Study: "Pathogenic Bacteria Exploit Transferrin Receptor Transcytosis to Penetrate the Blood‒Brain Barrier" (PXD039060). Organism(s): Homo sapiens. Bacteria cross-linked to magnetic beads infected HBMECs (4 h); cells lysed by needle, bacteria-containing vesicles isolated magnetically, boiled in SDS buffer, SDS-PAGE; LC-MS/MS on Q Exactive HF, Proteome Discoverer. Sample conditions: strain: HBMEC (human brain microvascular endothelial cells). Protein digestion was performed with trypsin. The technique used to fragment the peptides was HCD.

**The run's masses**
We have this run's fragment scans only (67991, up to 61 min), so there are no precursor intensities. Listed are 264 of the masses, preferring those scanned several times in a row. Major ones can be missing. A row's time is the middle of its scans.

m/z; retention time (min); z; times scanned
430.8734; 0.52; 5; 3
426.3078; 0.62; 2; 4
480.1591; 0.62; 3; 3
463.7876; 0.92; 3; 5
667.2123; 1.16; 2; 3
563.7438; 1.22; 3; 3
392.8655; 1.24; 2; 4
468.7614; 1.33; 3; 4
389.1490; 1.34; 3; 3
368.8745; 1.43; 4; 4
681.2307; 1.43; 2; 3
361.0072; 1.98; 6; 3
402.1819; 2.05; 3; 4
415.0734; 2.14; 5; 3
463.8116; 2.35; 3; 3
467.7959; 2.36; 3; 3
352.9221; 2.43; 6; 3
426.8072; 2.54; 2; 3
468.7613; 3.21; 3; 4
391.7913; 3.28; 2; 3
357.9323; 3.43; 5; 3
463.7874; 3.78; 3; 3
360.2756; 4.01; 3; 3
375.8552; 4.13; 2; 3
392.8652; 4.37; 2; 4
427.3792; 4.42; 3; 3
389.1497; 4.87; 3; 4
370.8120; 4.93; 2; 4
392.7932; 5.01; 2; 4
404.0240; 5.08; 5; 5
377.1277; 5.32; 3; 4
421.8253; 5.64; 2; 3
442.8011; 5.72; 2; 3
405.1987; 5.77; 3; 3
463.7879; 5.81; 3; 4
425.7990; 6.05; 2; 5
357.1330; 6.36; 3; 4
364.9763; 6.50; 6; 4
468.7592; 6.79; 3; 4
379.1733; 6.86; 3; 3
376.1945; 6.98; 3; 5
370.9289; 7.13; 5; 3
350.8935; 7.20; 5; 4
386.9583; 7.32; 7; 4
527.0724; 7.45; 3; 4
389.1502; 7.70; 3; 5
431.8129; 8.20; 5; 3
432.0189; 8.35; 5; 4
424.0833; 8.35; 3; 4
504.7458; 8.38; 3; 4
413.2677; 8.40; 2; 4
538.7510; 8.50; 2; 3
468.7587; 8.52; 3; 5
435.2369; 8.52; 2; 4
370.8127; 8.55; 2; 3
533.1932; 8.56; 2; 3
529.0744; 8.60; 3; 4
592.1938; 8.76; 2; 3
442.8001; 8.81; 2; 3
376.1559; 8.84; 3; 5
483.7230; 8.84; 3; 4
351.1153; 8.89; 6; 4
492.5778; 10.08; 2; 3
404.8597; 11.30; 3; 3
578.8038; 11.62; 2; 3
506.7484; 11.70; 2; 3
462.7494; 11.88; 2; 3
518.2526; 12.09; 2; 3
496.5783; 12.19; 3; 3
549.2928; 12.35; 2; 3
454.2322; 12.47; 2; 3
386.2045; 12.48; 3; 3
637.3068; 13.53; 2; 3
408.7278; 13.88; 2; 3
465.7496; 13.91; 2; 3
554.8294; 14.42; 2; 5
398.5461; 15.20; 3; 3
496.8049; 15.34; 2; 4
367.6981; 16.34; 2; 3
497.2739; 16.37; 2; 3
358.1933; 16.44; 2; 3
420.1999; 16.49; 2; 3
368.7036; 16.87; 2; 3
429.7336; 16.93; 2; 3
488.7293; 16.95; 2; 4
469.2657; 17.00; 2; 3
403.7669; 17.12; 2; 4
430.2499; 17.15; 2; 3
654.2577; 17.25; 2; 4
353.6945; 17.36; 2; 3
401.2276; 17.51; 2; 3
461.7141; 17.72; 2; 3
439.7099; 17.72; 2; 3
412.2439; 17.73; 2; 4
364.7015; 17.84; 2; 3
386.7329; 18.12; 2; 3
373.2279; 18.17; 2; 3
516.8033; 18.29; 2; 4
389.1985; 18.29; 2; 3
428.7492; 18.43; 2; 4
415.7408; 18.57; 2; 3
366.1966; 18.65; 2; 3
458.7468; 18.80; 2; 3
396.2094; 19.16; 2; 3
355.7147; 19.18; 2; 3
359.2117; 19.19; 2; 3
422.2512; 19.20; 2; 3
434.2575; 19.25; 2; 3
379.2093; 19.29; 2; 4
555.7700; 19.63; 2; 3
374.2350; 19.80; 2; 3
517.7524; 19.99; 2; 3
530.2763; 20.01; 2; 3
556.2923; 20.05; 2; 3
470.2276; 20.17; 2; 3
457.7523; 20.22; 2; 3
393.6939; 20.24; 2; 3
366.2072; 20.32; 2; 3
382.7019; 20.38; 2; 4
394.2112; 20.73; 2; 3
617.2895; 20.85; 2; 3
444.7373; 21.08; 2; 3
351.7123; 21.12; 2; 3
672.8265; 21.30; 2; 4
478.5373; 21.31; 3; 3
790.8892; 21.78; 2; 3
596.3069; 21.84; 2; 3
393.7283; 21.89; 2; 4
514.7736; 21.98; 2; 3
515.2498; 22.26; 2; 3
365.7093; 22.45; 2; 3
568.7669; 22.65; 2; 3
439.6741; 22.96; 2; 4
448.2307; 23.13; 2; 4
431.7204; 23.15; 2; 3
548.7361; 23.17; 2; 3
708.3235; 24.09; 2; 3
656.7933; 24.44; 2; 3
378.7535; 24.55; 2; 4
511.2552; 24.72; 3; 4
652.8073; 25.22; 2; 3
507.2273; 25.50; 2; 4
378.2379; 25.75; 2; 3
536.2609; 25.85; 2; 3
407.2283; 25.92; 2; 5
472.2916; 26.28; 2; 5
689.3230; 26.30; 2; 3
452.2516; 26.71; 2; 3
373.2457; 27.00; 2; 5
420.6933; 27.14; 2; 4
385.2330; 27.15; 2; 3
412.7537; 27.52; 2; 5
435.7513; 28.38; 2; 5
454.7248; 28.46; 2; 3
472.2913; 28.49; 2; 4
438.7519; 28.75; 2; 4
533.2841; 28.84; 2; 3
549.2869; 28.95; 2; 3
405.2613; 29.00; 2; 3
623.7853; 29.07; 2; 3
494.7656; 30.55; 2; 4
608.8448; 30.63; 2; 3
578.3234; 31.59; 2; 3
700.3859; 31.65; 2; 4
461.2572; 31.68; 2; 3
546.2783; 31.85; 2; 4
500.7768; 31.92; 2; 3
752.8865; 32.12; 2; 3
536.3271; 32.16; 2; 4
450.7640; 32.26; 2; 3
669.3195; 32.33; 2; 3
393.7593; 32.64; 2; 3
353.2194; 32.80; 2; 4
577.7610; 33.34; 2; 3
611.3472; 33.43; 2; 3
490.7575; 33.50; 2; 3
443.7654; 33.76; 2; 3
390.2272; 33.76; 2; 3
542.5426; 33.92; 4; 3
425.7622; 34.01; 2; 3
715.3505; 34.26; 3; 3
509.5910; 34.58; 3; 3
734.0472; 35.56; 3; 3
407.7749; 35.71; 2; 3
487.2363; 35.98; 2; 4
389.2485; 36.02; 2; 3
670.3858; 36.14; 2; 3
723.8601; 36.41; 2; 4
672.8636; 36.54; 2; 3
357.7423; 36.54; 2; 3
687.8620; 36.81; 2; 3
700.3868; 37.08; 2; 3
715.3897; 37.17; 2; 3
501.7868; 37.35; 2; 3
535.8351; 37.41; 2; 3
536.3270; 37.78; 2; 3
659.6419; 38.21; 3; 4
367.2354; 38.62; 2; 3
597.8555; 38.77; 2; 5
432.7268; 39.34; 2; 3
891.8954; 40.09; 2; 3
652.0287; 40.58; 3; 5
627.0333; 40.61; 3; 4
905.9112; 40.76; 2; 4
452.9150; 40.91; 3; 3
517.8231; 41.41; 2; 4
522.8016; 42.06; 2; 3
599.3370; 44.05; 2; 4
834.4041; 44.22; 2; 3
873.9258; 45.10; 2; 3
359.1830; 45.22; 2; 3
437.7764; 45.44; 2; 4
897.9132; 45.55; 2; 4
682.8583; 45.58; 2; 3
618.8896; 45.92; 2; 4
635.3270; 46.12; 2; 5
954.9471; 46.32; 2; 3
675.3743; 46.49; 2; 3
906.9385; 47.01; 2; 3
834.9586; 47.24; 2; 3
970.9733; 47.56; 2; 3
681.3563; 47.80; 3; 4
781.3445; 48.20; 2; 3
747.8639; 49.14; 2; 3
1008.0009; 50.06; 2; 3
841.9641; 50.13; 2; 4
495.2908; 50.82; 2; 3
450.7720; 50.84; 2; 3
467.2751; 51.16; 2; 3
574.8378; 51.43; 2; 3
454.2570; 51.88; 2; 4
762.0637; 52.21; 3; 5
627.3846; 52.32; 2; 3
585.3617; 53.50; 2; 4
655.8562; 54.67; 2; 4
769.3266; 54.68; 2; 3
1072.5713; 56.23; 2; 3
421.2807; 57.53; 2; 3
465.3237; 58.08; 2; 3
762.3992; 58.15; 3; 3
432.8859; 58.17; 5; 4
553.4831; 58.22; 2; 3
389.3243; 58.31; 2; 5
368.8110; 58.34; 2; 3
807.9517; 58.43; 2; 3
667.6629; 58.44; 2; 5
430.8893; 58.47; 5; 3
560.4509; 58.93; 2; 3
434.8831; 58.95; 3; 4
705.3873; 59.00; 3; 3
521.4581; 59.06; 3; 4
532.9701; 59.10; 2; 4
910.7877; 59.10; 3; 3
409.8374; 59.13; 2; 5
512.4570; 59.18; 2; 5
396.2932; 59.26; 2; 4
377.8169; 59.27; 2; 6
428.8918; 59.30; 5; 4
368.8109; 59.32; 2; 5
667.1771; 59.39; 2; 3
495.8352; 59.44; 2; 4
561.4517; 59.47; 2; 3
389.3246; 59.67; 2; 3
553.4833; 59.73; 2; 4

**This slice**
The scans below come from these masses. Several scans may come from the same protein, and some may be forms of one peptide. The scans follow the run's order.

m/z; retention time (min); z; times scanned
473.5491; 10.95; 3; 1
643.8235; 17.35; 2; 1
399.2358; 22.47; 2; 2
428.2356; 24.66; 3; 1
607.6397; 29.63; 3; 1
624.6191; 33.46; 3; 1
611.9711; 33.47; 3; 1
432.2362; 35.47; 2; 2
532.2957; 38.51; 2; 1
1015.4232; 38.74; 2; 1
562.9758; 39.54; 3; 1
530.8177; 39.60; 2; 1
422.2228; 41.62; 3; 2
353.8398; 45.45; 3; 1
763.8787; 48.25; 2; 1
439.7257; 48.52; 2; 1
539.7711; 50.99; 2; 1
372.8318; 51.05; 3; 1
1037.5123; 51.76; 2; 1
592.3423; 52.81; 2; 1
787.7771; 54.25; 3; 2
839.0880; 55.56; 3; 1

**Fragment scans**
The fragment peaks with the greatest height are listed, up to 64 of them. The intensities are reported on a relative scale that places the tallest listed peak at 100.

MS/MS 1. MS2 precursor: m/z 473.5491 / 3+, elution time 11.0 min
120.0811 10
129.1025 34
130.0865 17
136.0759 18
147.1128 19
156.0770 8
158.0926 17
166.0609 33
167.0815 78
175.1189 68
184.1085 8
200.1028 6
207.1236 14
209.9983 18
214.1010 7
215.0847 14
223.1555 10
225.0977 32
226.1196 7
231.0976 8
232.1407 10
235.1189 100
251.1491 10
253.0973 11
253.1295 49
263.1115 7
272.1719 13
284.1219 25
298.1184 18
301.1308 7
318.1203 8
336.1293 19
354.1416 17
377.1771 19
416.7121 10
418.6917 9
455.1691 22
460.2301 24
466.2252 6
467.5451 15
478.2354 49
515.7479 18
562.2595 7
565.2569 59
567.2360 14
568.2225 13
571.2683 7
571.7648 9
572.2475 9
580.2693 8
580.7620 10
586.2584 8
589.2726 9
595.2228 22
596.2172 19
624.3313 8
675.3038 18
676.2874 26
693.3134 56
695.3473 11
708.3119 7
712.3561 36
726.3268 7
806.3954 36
Assigned peaks: y1 = 175.1189; y3 = 377.1771; y5 = 565.2569; y6 = 693.3134; y7 = 806.3954; y9^2+ = 515.7479; y10^2+ = 580.2693; b6 = 726.3268; y1-NH3 = 158.0926; y6-H2O = 675.3038; y6-NH3 = 676.2874; y10-H2O^2+ = 571.2683; b5-H2O = 595.2228; b5-NH3 = 596.2172; b5-H2O^2+ = 298.1184; b6-H2O = 708.3119; b7-H2O^2+ = 418.6917; prec-H2O^3+ = 467.5451; internal ESH-H2O = 336.1293; internal ESH = 354.1416; y10-H2O^2+ 13C = 571.7648
Candidate: QMESHIQSTSDR
ID confidence: firm

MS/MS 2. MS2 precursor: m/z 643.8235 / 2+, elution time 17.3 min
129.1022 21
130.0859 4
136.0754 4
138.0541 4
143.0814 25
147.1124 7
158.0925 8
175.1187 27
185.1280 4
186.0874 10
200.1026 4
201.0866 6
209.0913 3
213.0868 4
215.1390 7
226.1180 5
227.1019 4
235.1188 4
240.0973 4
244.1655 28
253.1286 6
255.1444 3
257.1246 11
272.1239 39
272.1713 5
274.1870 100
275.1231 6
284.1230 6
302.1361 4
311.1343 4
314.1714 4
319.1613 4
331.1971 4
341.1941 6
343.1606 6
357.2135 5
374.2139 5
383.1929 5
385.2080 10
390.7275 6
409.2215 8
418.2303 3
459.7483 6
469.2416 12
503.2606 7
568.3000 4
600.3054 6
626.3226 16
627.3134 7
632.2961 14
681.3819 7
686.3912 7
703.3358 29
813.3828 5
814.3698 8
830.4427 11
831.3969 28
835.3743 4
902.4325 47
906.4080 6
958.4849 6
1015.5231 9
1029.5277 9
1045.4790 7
Assigned peaks: y1 = 175.1187; y3 = 374.2139; y4 = 503.2606; y5 = 632.2961; y6 = 703.3358; y7 = 831.3969; y8 = 902.4325; y9 = 1015.5231; b2 = 143.0814; b3 = 272.1239; b4 = 385.2080; y1-NH3 = 158.0925; y7-H2O = 813.3828; y7-NH3 = 814.3698; a4 = 357.2135; internal AEI = 314.1714
Candidate: AAEIAQAEEQAR
ID confidence: firm

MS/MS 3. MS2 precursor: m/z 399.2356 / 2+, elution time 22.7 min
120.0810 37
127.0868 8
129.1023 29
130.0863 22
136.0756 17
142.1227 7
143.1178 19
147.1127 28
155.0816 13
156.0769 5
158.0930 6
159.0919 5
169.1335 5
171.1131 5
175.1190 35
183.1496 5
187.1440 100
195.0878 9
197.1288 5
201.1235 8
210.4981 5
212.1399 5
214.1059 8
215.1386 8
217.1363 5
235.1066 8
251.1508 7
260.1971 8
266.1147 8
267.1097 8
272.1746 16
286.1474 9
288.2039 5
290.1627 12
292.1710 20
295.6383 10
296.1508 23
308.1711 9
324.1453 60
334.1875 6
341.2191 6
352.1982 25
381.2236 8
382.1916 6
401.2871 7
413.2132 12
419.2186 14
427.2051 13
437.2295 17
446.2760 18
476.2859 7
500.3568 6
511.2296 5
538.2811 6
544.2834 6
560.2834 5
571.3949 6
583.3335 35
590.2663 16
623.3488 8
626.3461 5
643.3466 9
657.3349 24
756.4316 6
Assigned peaks: y1 = 175.1190; y4 = 446.2760; y5 = 583.3335; y5^2+ = 292.1710; b2 = 215.1386; b3 = 352.1982; b6 = 623.3488; y1-NH3 = 158.0930; b2-H2O = 197.1288; b3-H2O = 334.1875; a2 = 187.1440
Candidate: TIHLTGR
ID confidence: tentative

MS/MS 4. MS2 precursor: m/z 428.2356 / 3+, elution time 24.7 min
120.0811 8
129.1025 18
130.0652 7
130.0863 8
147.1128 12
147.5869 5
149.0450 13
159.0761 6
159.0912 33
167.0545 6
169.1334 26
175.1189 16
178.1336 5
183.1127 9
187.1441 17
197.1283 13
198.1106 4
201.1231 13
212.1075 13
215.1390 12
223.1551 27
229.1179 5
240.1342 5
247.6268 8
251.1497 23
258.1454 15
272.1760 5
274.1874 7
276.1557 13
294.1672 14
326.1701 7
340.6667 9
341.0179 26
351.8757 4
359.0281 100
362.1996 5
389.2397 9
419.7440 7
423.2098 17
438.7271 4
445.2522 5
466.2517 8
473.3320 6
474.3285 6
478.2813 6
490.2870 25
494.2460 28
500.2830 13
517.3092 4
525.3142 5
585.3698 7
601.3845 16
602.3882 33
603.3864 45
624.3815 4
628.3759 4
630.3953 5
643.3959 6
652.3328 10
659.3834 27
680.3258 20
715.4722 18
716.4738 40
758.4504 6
Assigned peaks: y1 = 147.1128; y2 = 276.1557; y3 = 389.2397; y4 = 490.2870; b2 = 251.1497; y1-H2O = 129.1025; y1-NH3 = 130.0863; y2-H2O = 258.1454; a2 = 223.1551
Candidate: HLYEHLTLEK
ID confidence: good

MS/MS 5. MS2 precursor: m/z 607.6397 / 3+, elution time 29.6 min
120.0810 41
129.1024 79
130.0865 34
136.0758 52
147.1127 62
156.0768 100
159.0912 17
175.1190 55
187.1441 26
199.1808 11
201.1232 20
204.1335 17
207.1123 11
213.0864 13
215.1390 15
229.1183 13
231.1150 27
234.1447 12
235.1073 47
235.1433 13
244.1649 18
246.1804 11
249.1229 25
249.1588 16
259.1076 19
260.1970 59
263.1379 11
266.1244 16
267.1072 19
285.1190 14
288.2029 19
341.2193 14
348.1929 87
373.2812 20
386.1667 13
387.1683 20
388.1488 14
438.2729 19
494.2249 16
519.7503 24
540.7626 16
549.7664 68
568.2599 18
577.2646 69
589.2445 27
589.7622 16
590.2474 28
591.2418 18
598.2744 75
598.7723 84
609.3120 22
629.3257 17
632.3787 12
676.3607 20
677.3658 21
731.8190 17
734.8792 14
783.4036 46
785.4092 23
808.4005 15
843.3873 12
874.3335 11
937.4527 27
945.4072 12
Assigned peaks: y1 = 147.1127; y2 = 244.1649; y3 = 341.2193; y4 = 438.2729; y6 = 632.3787; b8 = 945.4072; y1-H2O = 129.1024; y1-NH3 = 130.0865
Candidate: HHLDPDTELMPPPPPK
ID confidence: good

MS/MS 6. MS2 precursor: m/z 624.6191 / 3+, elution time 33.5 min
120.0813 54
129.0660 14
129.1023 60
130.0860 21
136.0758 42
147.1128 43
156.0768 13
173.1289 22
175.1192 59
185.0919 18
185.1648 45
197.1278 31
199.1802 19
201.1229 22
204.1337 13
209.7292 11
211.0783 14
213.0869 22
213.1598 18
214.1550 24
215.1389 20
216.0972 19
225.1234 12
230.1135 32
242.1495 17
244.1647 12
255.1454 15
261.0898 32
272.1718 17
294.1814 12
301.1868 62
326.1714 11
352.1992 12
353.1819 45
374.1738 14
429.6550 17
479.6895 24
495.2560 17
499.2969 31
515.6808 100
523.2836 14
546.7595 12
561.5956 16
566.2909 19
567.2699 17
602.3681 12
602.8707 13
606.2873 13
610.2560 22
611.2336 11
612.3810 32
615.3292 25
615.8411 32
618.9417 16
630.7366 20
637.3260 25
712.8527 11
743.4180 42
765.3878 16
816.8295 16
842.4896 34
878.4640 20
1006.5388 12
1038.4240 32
Assigned peaks: y1 = 175.1192; y2 = 272.1718; y4 = 499.2969; y5 = 612.3810; y6 = 743.4180; y7 = 842.4896; y9^2+ = 546.7595; y14^3+ = 567.2699; b9^2+ = 515.6808; b11^2+ = 630.7366; y2-NH3 = 255.1454; y10-H2O^2+ = 606.2873; y12-H2O^2+ = 712.8527; prec-NH3^3+ = 618.9417
Candidate: GDQENVHPDVMLVQPR with a calcium ion in place of two protons (+37.947 Da); the site is not settled
ID confidence: tentative

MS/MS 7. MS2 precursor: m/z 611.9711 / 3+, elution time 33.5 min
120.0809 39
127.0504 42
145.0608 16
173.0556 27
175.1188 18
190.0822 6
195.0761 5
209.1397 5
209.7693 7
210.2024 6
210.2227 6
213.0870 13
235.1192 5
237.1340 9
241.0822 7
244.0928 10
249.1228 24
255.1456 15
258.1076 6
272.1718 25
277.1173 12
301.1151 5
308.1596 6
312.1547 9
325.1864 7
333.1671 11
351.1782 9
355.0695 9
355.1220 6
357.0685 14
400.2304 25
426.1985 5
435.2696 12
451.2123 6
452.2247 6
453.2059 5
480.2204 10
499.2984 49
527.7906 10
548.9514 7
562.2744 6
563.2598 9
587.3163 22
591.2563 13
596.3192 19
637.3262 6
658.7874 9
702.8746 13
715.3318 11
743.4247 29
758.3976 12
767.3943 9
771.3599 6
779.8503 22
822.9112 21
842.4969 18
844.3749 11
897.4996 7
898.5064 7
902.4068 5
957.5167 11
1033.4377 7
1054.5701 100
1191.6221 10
Assigned peaks: y1 = 175.1188; y2 = 272.1718; y3 = 400.2304; y4 = 499.2984; y6 = 743.4247; y7 = 842.4969; y8 = 957.5167; y9 = 1054.5701; y9^2+ = 527.7906; y10 = 1191.6221; y10^2+ = 596.3192; y12^2+ = 702.8746; y13^2+ = 767.3943; b2 = 173.0556; b3 = 301.1151; y2-NH3 = 255.1456; y10-H2O^2+ = 587.3163; y13-H2O^2+ = 758.3976; y14-NH3^2+ = 822.9112; a2 = 145.0608; internal VH-CO = 209.1397; internal PD = 213.0870; internal HP = 235.1192; internal VH = 237.1340; internal DQ = 244.0928; internal QE = 258.1076; internal PDV = 312.1547; internal VQP = 325.1864; internal NVH = 351.1782; internal ENVH = 480.2204
Candidate: GDQENVHPDVMLVQPR
ID confidence: firm

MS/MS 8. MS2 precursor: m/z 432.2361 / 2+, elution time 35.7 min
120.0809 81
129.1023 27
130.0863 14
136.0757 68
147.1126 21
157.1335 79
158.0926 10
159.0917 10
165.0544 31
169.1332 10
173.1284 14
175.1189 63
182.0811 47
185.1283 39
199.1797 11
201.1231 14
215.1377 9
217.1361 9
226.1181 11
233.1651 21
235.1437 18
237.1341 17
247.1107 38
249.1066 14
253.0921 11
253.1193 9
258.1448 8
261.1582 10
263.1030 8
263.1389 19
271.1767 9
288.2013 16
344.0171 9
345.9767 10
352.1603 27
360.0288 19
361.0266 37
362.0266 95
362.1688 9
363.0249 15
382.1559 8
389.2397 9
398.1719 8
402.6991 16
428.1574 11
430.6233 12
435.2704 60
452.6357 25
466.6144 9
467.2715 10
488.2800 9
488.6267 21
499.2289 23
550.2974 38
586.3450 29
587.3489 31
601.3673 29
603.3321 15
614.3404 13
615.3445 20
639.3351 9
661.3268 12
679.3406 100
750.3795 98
Assigned peaks: y1 = 175.1189; y2 = 288.2013; y3 = 435.2704; y4 = 550.2974; y5 = 679.3406; y6 = 750.3795; b2 = 185.1283; y1-NH3 = 158.0926; y2-NH3 = 271.1767; y5-H2O = 661.3268; a2 = 157.1335; immonium F = 120.0809
Candidate: LAEDFLR
ID confidence: firm

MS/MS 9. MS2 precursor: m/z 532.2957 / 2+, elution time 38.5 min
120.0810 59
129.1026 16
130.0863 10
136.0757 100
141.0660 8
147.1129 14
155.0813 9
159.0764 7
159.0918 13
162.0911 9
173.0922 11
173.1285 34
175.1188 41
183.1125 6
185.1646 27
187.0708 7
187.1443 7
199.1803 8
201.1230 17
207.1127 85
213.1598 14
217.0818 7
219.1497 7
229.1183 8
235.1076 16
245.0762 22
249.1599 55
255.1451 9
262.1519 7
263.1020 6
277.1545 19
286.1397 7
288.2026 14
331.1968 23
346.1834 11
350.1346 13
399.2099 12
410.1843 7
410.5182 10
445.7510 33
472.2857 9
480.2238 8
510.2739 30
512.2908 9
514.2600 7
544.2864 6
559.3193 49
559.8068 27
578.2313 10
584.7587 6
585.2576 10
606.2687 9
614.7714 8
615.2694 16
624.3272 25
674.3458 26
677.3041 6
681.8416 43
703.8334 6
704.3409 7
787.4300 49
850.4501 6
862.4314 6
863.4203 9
Assigned peaks: y1 = 175.1188; y2 = 288.2026; y4 = 472.2857; y5 = 559.3193; y6 = 674.3458; y7 = 787.4300; b2 = 277.1545; a2 = 249.1599; immonium Y = 136.0757
Candidate: YLLDSPSLR
ID confidence: firm

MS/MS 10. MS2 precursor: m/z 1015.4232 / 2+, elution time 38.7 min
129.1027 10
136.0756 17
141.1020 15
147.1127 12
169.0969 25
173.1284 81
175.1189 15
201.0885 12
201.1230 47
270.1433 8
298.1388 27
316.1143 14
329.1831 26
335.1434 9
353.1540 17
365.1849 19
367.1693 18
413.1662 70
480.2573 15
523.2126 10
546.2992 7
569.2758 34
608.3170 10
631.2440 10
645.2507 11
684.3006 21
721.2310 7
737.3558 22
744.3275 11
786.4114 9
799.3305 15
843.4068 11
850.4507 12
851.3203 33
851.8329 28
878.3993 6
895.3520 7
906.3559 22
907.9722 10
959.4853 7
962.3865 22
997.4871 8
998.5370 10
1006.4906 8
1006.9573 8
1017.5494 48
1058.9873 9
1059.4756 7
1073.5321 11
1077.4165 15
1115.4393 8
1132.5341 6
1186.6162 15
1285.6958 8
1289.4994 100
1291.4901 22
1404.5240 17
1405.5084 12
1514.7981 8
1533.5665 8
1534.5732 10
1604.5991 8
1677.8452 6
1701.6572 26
Assigned peaks: y1 = 147.1127; y3 = 365.1849; y5 = 569.2758; y6 = 684.3006; y7 = 799.3305; y8 = 962.3865; y9 = 1077.4165; y11 = 1289.4994; y11^2+ = 645.2507; y12 = 1404.5240; y13 = 1533.5665; y14 = 1604.5991; y15 = 1701.6572; b2 = 201.1230; b3 = 329.1831; y1-H2O = 129.1027; y16-H2O^2+ = 906.3559; a2 = 173.1284; internal PA-CO = 141.1020; internal PA = 169.0969; internal AE = 201.0885; internal PAE = 298.1388; internal AED = 316.1143; internal PAED = 413.1662; internal PDDYDD = 721.2310; immonium Y = 136.0756; y13 13C = 1534.5732
Candidate: SIQPAEDPDDYDDGFSMK
ID confidence: firm

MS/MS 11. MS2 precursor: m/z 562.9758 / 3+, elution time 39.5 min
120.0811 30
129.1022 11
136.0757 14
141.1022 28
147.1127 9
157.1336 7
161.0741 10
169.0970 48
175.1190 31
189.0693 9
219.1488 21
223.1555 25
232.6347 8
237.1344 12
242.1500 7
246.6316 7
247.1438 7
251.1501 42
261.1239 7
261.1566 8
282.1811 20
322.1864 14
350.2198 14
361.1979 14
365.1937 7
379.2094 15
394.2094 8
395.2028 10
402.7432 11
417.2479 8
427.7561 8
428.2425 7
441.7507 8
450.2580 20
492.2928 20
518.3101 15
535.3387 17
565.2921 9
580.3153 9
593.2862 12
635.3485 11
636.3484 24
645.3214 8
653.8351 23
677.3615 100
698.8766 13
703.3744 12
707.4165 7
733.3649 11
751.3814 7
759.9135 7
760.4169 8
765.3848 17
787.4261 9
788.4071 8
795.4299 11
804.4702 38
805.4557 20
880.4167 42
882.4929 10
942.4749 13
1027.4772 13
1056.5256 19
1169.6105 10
Assigned peaks: y1 = 175.1190; y3 = 417.2479; y4 = 580.3153; y5 = 677.3615; y7 = 942.4749; y8 = 1056.5256; y9 = 1169.6105; y10^2+ = 653.8351; y11^2+ = 703.3744; y12^2+ = 759.9135; y13^2+ = 795.4299; b2 = 169.0970; b3 = 282.1811; b5 = 518.3101; b8 = 882.4929; b8^2+ = 441.7507; y6-H2O^2+ = 394.2094; y10-NH3^2+ = 645.3214; a2 = 141.1022; internal IVH = 350.2198; internal HIN = 365.1937; immonium Y = 136.0757; y12^2+ 13C = 760.4169
Candidate: PAIVHINHQPYLER
ID confidence: firm

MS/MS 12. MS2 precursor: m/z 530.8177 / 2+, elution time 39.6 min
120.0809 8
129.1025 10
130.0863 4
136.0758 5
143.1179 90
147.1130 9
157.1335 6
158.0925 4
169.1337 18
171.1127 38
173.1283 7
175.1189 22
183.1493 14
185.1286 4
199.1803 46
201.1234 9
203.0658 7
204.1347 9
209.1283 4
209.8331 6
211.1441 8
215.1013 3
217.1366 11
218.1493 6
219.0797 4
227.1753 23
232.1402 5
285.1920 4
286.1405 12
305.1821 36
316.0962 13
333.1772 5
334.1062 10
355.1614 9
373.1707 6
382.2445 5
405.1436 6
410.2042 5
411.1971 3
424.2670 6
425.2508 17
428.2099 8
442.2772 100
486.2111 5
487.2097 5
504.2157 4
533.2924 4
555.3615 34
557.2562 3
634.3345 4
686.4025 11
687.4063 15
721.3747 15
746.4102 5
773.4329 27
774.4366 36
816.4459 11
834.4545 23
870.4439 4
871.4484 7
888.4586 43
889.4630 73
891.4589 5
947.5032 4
Assigned peaks: y1 = 147.1130; y2 = 218.1493; y3 = 333.1772; y5 = 533.2924; y6 = 634.3345; y7 = 721.3747; y8 = 834.4545; b2 = 227.1753; y1-H2O = 129.1025; y1-NH3 = 130.0863; y2-NH3 = 201.1234; y8-H2O = 816.4459; a2 = 199.1803
Candidate: LLLSTSLDAK
ID confidence: firm

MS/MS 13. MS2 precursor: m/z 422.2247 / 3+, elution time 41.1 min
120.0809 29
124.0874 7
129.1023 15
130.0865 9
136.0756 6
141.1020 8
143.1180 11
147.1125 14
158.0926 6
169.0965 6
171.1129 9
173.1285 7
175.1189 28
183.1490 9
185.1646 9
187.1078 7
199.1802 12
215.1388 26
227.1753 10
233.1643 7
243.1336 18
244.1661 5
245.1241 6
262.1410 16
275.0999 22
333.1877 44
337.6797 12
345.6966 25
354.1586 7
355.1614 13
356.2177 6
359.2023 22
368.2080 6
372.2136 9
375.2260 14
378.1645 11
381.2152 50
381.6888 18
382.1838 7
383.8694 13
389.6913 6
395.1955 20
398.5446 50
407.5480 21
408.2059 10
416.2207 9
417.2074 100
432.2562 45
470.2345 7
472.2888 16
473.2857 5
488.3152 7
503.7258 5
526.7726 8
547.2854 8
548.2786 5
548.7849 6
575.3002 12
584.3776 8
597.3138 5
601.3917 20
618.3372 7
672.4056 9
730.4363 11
Assigned peaks: y1 = 175.1189; y3 = 333.1877; y4 = 432.2562; y10^2+ = 548.7849; y11^2+ = 597.3138; y11^3+ = 398.5446; b2 = 169.0965; y1-NH3 = 158.0926; y2-NH3 = 245.1241; a2 = 141.1020; prec-H2O^3+ = 416.2207
Candidate: APILIATDVASR and a calcium ion in place of two protons (+37.947 Da), position not fixed by the fragments
ID confidence: tentative

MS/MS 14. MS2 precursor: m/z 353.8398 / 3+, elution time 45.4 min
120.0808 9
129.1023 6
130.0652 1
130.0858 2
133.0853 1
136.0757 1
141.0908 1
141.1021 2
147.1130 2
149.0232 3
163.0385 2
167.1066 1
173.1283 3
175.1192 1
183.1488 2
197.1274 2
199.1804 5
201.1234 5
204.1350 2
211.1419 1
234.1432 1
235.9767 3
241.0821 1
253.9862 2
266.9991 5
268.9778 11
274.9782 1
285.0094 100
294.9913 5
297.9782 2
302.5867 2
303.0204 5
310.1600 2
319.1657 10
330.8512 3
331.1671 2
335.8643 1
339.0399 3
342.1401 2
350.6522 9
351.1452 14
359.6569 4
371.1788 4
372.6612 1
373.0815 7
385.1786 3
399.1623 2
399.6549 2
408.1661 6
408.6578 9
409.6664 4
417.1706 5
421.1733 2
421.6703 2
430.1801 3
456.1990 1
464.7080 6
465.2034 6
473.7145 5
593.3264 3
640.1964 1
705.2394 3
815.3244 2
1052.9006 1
Assigned peaks: y1 = 147.1130; y2 = 204.1350; y6^2+ = 359.6569; y7^2+ = 417.1706; y8^2+ = 473.7145; y1-H2O = 129.1023; y1-NH3 = 130.0858; y6-H2O^2+ = 350.6522; y6-NH3^2+ = 351.1452; y7-H2O = 815.3244; y7-H2O^2+ = 408.1661; y7-NH3^2+ = 408.6578; y8-H2O^2+ = 464.7080; y8-NH3^2+ = 465.2034; a2 = 199.1804; immonium F = 120.0808
Candidate: LIDFLESGK with a calcium ion in place of two protons (+37.947 Da) (unlocalised)
ID confidence: good

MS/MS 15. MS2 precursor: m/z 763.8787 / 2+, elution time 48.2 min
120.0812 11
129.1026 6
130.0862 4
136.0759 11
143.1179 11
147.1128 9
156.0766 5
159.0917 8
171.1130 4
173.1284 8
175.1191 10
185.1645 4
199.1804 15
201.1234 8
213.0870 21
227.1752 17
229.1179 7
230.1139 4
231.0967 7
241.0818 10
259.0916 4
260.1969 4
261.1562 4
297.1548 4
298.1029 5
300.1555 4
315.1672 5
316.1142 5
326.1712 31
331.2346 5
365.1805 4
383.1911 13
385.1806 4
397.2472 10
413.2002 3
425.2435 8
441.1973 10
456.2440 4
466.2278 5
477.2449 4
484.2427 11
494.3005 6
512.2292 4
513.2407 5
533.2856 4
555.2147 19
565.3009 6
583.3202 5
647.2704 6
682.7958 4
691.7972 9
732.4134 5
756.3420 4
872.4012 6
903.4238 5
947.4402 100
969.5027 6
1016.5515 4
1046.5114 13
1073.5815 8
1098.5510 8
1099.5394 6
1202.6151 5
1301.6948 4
Assigned peaks: y1 = 147.1128; y2 = 260.1969; y3 = 331.2346; y4 = 494.3005; y8 = 969.5027; y9 = 1098.5510; b2 = 259.0916; b3 = 316.1142; y1-H2O = 129.1026; y1-NH3 = 130.0862; b2-H2O = 241.0818; b3-H2O = 298.1029; a2 = 231.0967; immonium F = 120.0812; immonium Y = 136.0759
Candidate: EEGIENFDVYAIK
ID confidence: good

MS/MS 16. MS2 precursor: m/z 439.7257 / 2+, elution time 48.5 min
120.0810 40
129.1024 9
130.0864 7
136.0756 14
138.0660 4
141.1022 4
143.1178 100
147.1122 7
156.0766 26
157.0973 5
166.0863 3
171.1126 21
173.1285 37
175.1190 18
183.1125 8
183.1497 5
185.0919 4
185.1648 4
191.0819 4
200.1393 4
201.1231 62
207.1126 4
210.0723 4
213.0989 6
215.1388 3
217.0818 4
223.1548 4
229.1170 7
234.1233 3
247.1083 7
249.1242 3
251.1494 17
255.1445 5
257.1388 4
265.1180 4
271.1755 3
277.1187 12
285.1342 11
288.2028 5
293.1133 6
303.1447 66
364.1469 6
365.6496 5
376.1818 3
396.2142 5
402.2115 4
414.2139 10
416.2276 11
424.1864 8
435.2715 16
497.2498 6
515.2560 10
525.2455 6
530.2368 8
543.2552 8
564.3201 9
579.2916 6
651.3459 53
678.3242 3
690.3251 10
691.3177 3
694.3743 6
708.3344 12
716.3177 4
Assigned peaks: y1 = 166.0863; y2 = 303.1447; y3 = 416.2276; y4 = 579.2916; y5 = 708.3344; b2 = 171.1126; y2-H2O = 285.1342; y5-H2O = 690.3251; y6-H2O^2+ = 402.2115; a2 = 143.1178; internal YLH = 414.2139; internal EYLH = 543.2552; immonium F = 120.0810; immonium Y = 136.0756
Candidate: GLEYLHF
ID confidence: firm

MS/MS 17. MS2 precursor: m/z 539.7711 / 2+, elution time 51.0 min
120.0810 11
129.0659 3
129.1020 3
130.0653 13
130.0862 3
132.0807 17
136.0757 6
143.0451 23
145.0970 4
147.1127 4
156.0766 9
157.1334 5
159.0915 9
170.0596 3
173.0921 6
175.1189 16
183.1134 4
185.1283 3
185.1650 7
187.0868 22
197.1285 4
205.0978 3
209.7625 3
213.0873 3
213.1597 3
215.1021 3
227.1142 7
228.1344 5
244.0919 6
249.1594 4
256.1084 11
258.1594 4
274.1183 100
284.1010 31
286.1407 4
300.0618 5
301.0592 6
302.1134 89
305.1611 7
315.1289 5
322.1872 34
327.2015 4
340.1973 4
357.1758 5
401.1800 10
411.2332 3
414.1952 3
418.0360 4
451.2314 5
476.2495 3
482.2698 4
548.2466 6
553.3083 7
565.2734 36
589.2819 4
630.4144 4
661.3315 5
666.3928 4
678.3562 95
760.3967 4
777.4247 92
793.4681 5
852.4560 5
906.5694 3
Assigned peaks: y1 = 175.1189; y2 = 322.1872; y3 = 451.2314; y4 = 565.2734; y5 = 678.3562; y6 = 777.4247; b2 = 302.1134; b3 = 401.1800; y2-NH3 = 305.1611; y4-NH3 = 548.2466; y5-NH3 = 661.3315; y6-NH3 = 760.3967; b2-H2O = 284.1010; a2 = 274.1183; internal VL-CO = 185.1650; internal VL = 213.1597; internal LN = 228.1344; internal NE = 244.0919; internal VLN = 327.2015; internal LNE = 357.1758; immonium F = 120.0810; immonium W = 159.0915
Candidate: DWVLNEFR
ID confidence: firm

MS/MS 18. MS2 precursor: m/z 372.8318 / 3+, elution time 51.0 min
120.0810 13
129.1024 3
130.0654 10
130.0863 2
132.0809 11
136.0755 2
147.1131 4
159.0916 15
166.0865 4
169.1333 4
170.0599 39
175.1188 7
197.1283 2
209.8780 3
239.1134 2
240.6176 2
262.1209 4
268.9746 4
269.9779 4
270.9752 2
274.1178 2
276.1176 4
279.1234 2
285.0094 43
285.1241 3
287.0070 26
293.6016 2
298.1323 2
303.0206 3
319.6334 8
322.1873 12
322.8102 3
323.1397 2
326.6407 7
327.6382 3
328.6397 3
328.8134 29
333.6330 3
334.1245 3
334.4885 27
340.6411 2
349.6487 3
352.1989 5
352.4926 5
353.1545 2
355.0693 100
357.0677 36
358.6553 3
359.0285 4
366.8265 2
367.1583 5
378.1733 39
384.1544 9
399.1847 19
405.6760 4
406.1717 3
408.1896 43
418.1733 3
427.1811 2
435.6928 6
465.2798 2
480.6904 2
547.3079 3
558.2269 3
Assigned peaks: y1 = 175.1188; y2 = 322.1873; y5^2+ = 358.6553; y6^2+ = 408.1896; y7^3+ = 334.4885; y4-NH3^2+ = 293.6016; y5-H2O^2+ = 349.6487; y6-H2O^2+ = 399.1847; a2 = 274.1178; prec-H2O^3+ = 366.8265; prec-NH3^3+ = 367.1583; immonium F = 120.0810; immonium W = 159.0916
Candidate: DWVLNEFR and a calcium ion in place of two protons (+37.947 Da), position not fixed by the fragments
ID confidence: good

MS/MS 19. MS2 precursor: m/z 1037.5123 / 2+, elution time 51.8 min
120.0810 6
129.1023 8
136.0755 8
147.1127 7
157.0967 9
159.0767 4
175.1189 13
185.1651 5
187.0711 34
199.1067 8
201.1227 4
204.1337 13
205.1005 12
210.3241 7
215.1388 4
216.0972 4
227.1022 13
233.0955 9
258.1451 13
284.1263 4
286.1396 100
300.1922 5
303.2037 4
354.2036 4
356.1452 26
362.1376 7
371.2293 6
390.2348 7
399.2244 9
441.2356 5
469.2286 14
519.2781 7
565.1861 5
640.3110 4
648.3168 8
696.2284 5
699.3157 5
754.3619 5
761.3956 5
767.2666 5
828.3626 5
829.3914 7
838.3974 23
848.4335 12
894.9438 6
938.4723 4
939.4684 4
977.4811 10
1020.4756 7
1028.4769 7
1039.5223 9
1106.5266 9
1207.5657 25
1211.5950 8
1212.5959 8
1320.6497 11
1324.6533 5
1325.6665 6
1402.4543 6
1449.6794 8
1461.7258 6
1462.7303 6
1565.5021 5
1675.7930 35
Assigned peaks: y1 = 147.1127; y2 = 204.1337; y3 = 303.2037; y4 = 390.2348; y5 = 519.2781; y6 = 648.3168; y7 = 761.3956; y8 = 848.4335; y9 = 977.4811; y10 = 1106.5266; y11 = 1207.5657; y12 = 1320.6497; y13 = 1449.6794; y15 = 1675.7930; y15^2+ = 838.3974; y16^2+ = 894.9438; b2 = 187.0711; b3 = 286.1396; b4 = 399.2244; b7 = 754.3619; y1-H2O = 129.1023; y15-H2O^2+ = 829.3914; a2 = 159.0767; a3 = 258.1451; a4 = 371.2293; internal VG = 157.0967; internal PE-CO = 199.1067; internal SL = 201.1227; internal IT = 215.1388; internal PE = 227.1022; internal PEE = 356.1452; internal LPEE = 469.2286; internal PEEITE = 699.3157
Candidate: GEVLPEEITEESLEESVGK
ID confidence: firm

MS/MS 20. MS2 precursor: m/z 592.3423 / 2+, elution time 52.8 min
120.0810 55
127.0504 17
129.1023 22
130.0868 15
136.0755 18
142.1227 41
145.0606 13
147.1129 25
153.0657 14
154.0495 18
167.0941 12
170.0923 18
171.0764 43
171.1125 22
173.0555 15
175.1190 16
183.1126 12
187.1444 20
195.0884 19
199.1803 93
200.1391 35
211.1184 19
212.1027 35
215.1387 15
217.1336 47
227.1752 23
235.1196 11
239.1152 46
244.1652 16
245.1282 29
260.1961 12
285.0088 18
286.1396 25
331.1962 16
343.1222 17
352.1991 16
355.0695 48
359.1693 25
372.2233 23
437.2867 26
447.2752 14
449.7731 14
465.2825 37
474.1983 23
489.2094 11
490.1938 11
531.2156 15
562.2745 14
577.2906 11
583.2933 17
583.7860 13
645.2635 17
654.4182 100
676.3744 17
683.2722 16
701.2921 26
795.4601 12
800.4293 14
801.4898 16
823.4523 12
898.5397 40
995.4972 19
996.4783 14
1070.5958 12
Assigned peaks: y1 = 147.1129; y2 = 244.1652; y3 = 331.1962; y6 = 654.4182; y7 = 801.4898; y8 = 898.5397; y8^2+ = 449.7731; y10 = 1070.5958; b2 = 171.1125; b3 = 286.1396; y1-H2O = 129.1023; y1-NH3 = 130.0868; immonium F = 120.0810
Candidate: LGDPFPILSPK
ID confidence: firm

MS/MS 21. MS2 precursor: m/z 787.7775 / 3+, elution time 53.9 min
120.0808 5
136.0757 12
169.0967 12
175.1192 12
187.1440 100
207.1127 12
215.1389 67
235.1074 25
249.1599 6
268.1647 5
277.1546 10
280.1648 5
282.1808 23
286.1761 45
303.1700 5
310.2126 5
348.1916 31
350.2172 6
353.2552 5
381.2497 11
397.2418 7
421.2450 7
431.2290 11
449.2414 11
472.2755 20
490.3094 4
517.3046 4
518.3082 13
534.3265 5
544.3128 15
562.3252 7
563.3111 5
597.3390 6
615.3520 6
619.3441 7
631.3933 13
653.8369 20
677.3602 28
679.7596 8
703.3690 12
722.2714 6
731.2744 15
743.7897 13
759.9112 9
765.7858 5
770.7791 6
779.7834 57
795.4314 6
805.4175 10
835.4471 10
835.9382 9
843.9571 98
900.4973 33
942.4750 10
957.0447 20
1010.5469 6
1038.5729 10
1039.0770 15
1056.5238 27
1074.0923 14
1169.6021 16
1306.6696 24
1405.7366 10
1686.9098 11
Against scan 11, the neutral mass is about 674.41 Da heavier. Shared peaks include scan 11's y5, y7, y8, y9, y10^2+, y11^2+, y12^2+ and y13^2+.
Assigned peaks: y1 = 175.1192; y5 = 677.3602; y6 = 805.4175; y7 = 942.4750; y8 = 1056.5238; y9 = 1169.6021; y10 = 1306.6696; y10^2+ = 653.8369; y11 = 1405.7366; y11^2+ = 703.3690; y12^2+ = 759.9112; y13^2+ = 795.4314; y14 = 1686.9098; y14^2+ = 843.9571; y15^2+ = 900.4973; y16^2+ = 957.0447; y17^2+ = 1038.5729; y18^2+ = 1074.0923; b2 = 215.1389; b3 = 286.1761; b4 = 449.2414; b5 = 562.3252; y14-NH3^2+ = 835.4471; b3-H2O = 268.1647; b4-H2O = 431.2290; b5-H2O = 544.3128; a2 = 187.1440; a4 = 421.2450; a5 = 534.3265; internal PA = 169.0967; internal AY-CO = 207.1127; internal AY = 235.1074; internal YL-CO = 249.1599; internal YL = 277.1546; internal LPA = 282.1808; internal LAY = 348.1916; internal IVH = 350.2172; internal PAIV = 381.2497; internal PAIVH = 518.3082; internal PAIVHI = 631.3933; immonium Y = 136.0757; y17^2+ 13C = 1039.0770
Candidate: TLAYLLPAIVHINHQPYLER
ID confidence: firm

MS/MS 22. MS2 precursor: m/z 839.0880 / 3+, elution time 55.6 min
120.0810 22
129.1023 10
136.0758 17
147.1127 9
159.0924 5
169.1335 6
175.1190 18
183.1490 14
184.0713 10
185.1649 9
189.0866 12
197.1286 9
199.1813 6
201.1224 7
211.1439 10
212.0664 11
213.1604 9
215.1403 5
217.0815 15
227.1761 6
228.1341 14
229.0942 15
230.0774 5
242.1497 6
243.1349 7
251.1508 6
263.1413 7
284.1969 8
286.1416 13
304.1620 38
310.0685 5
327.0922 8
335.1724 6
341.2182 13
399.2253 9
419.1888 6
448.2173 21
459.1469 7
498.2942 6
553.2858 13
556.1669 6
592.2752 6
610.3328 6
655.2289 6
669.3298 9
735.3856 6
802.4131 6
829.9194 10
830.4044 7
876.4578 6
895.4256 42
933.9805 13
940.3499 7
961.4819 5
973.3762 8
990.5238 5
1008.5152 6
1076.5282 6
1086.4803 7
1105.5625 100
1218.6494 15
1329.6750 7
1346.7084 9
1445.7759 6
Assigned peaks: y1 = 175.1190; y2 = 304.1620; y3 = 419.1888; y5 = 669.3298; y5^2+ = 335.1724; y7 = 895.4256; y7^2+ = 448.2173; y8 = 1008.5152; y9 = 1105.5625; y9^2+ = 553.2858; y10 = 1218.6494; y11 = 1346.7084; y12 = 1445.7759; b2 = 229.0942; b4 = 459.1469; y11-NH3 = 1329.6750; b2-NH3 = 212.0664; b3-NH3 = 327.0922; b5-NH3 = 556.1669; b6-NH3 = 655.2289; internal LP-CO = 183.1490; internal LV-CO = 185.1649; internal LL-CO = 199.1813; internal LP = 211.1439; internal LV = 213.1604; internal LL = 227.1761; internal VQ = 228.1341; internal ND = 230.0774; internal QL = 242.1497; internal HI = 251.1508; internal GLL = 284.1969; internal DGL = 286.1416; internal LVQ = 341.2182; internal DGLL = 399.2253; internal PEHID = 592.2752
Candidate: NNDDNVDGLLVQLPLPEHIDER
ID confidence: firm

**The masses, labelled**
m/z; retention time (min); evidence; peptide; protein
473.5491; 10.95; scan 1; QMESHIQSTSDR; KPNB1
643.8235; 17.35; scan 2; AAEIAQAEEQAR; SMARCE1
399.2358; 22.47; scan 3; TIHLTGR (uncertain); -
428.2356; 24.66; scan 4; HLYEHLTLEK; BRCA2
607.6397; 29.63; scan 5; HHLDPDTELMPPPPPK; RNGTT
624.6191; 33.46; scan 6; GDQENVHPDVMLVQPR with a calcium ion in place of two protons (+37.947 Da) (unlocalised) (only a guess); KPNB1, if the peptide is right
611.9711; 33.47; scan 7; GDQENVHPDVMLVQPR; KPNB1
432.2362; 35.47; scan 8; LAEDFLR; DDX17
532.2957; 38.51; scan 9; YLLDSPSLR; SLC35C1
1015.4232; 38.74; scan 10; SIQPAEDPDDYDDGFSMK; SMARCE1
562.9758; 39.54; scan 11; PAIVHINHQPYLER; DDX17
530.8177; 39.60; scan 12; LLLSTSLDAK; INTS3
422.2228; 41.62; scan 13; APILIATDVASR with a calcium ion in place of two protons (+37.947 Da) (unlocalised) (only a guess); DDX17 (or a close relative), if the peptide is right
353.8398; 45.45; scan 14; LIDFLESGK with a calcium ion in place of two protons (+37.947 Da); the site is not settled; DDX17
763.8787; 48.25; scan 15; EEGIENFDVYAIK; HSDL2
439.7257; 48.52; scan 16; GLEYLHF; STK4 (or a close relative)
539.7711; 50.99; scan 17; DWVLNEFR; DDX17
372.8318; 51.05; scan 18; DWVLNEFR + a calcium ion in place of two protons (+37.947 Da) (site open); DDX17
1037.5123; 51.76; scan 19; GEVLPEEITEESLEESVGK; INTS3
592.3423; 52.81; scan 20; LGDPFPILSPK; GPR89A
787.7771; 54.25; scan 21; TLAYLLPAIVHINHQPYLER; DDX17
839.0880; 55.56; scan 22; NNDDNVDGLLVQLPLPEHIDER; MTHFD2

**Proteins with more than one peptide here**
- Scans 1 and 7: 2 peptides of Importin subunit beta-1 (KPNB1, Q14974). These scans cover residues 563-574 and 778-793 of its 876 residues. Scan 6 may belong here too.
- Scans 2 and 10: 2 peptides of SWI/SNF-related matrix-associated actin-dependent regulator of chromatin subfamily E member 1 (SMARCE1, Q969G3). These scans cover residues 172-189 and 286-297 of its 411 residues.
- Scans 8, 11, 14, 17, 18 and 21: 5 peptides of Probable ATP-dependent RNA helicase DDX17 (DDX17, Q92841). These scans cover residues 222-241, 305-313, 366-372 and 458-465 of its 729 residues. Scan 13 may belong here too.
- Scans 12 and 19: 2 peptides of Integrator complex subunit 3 (INTS3, Q68E01). These scans cover residues 36-45 and 633-651 of its 1043 residues.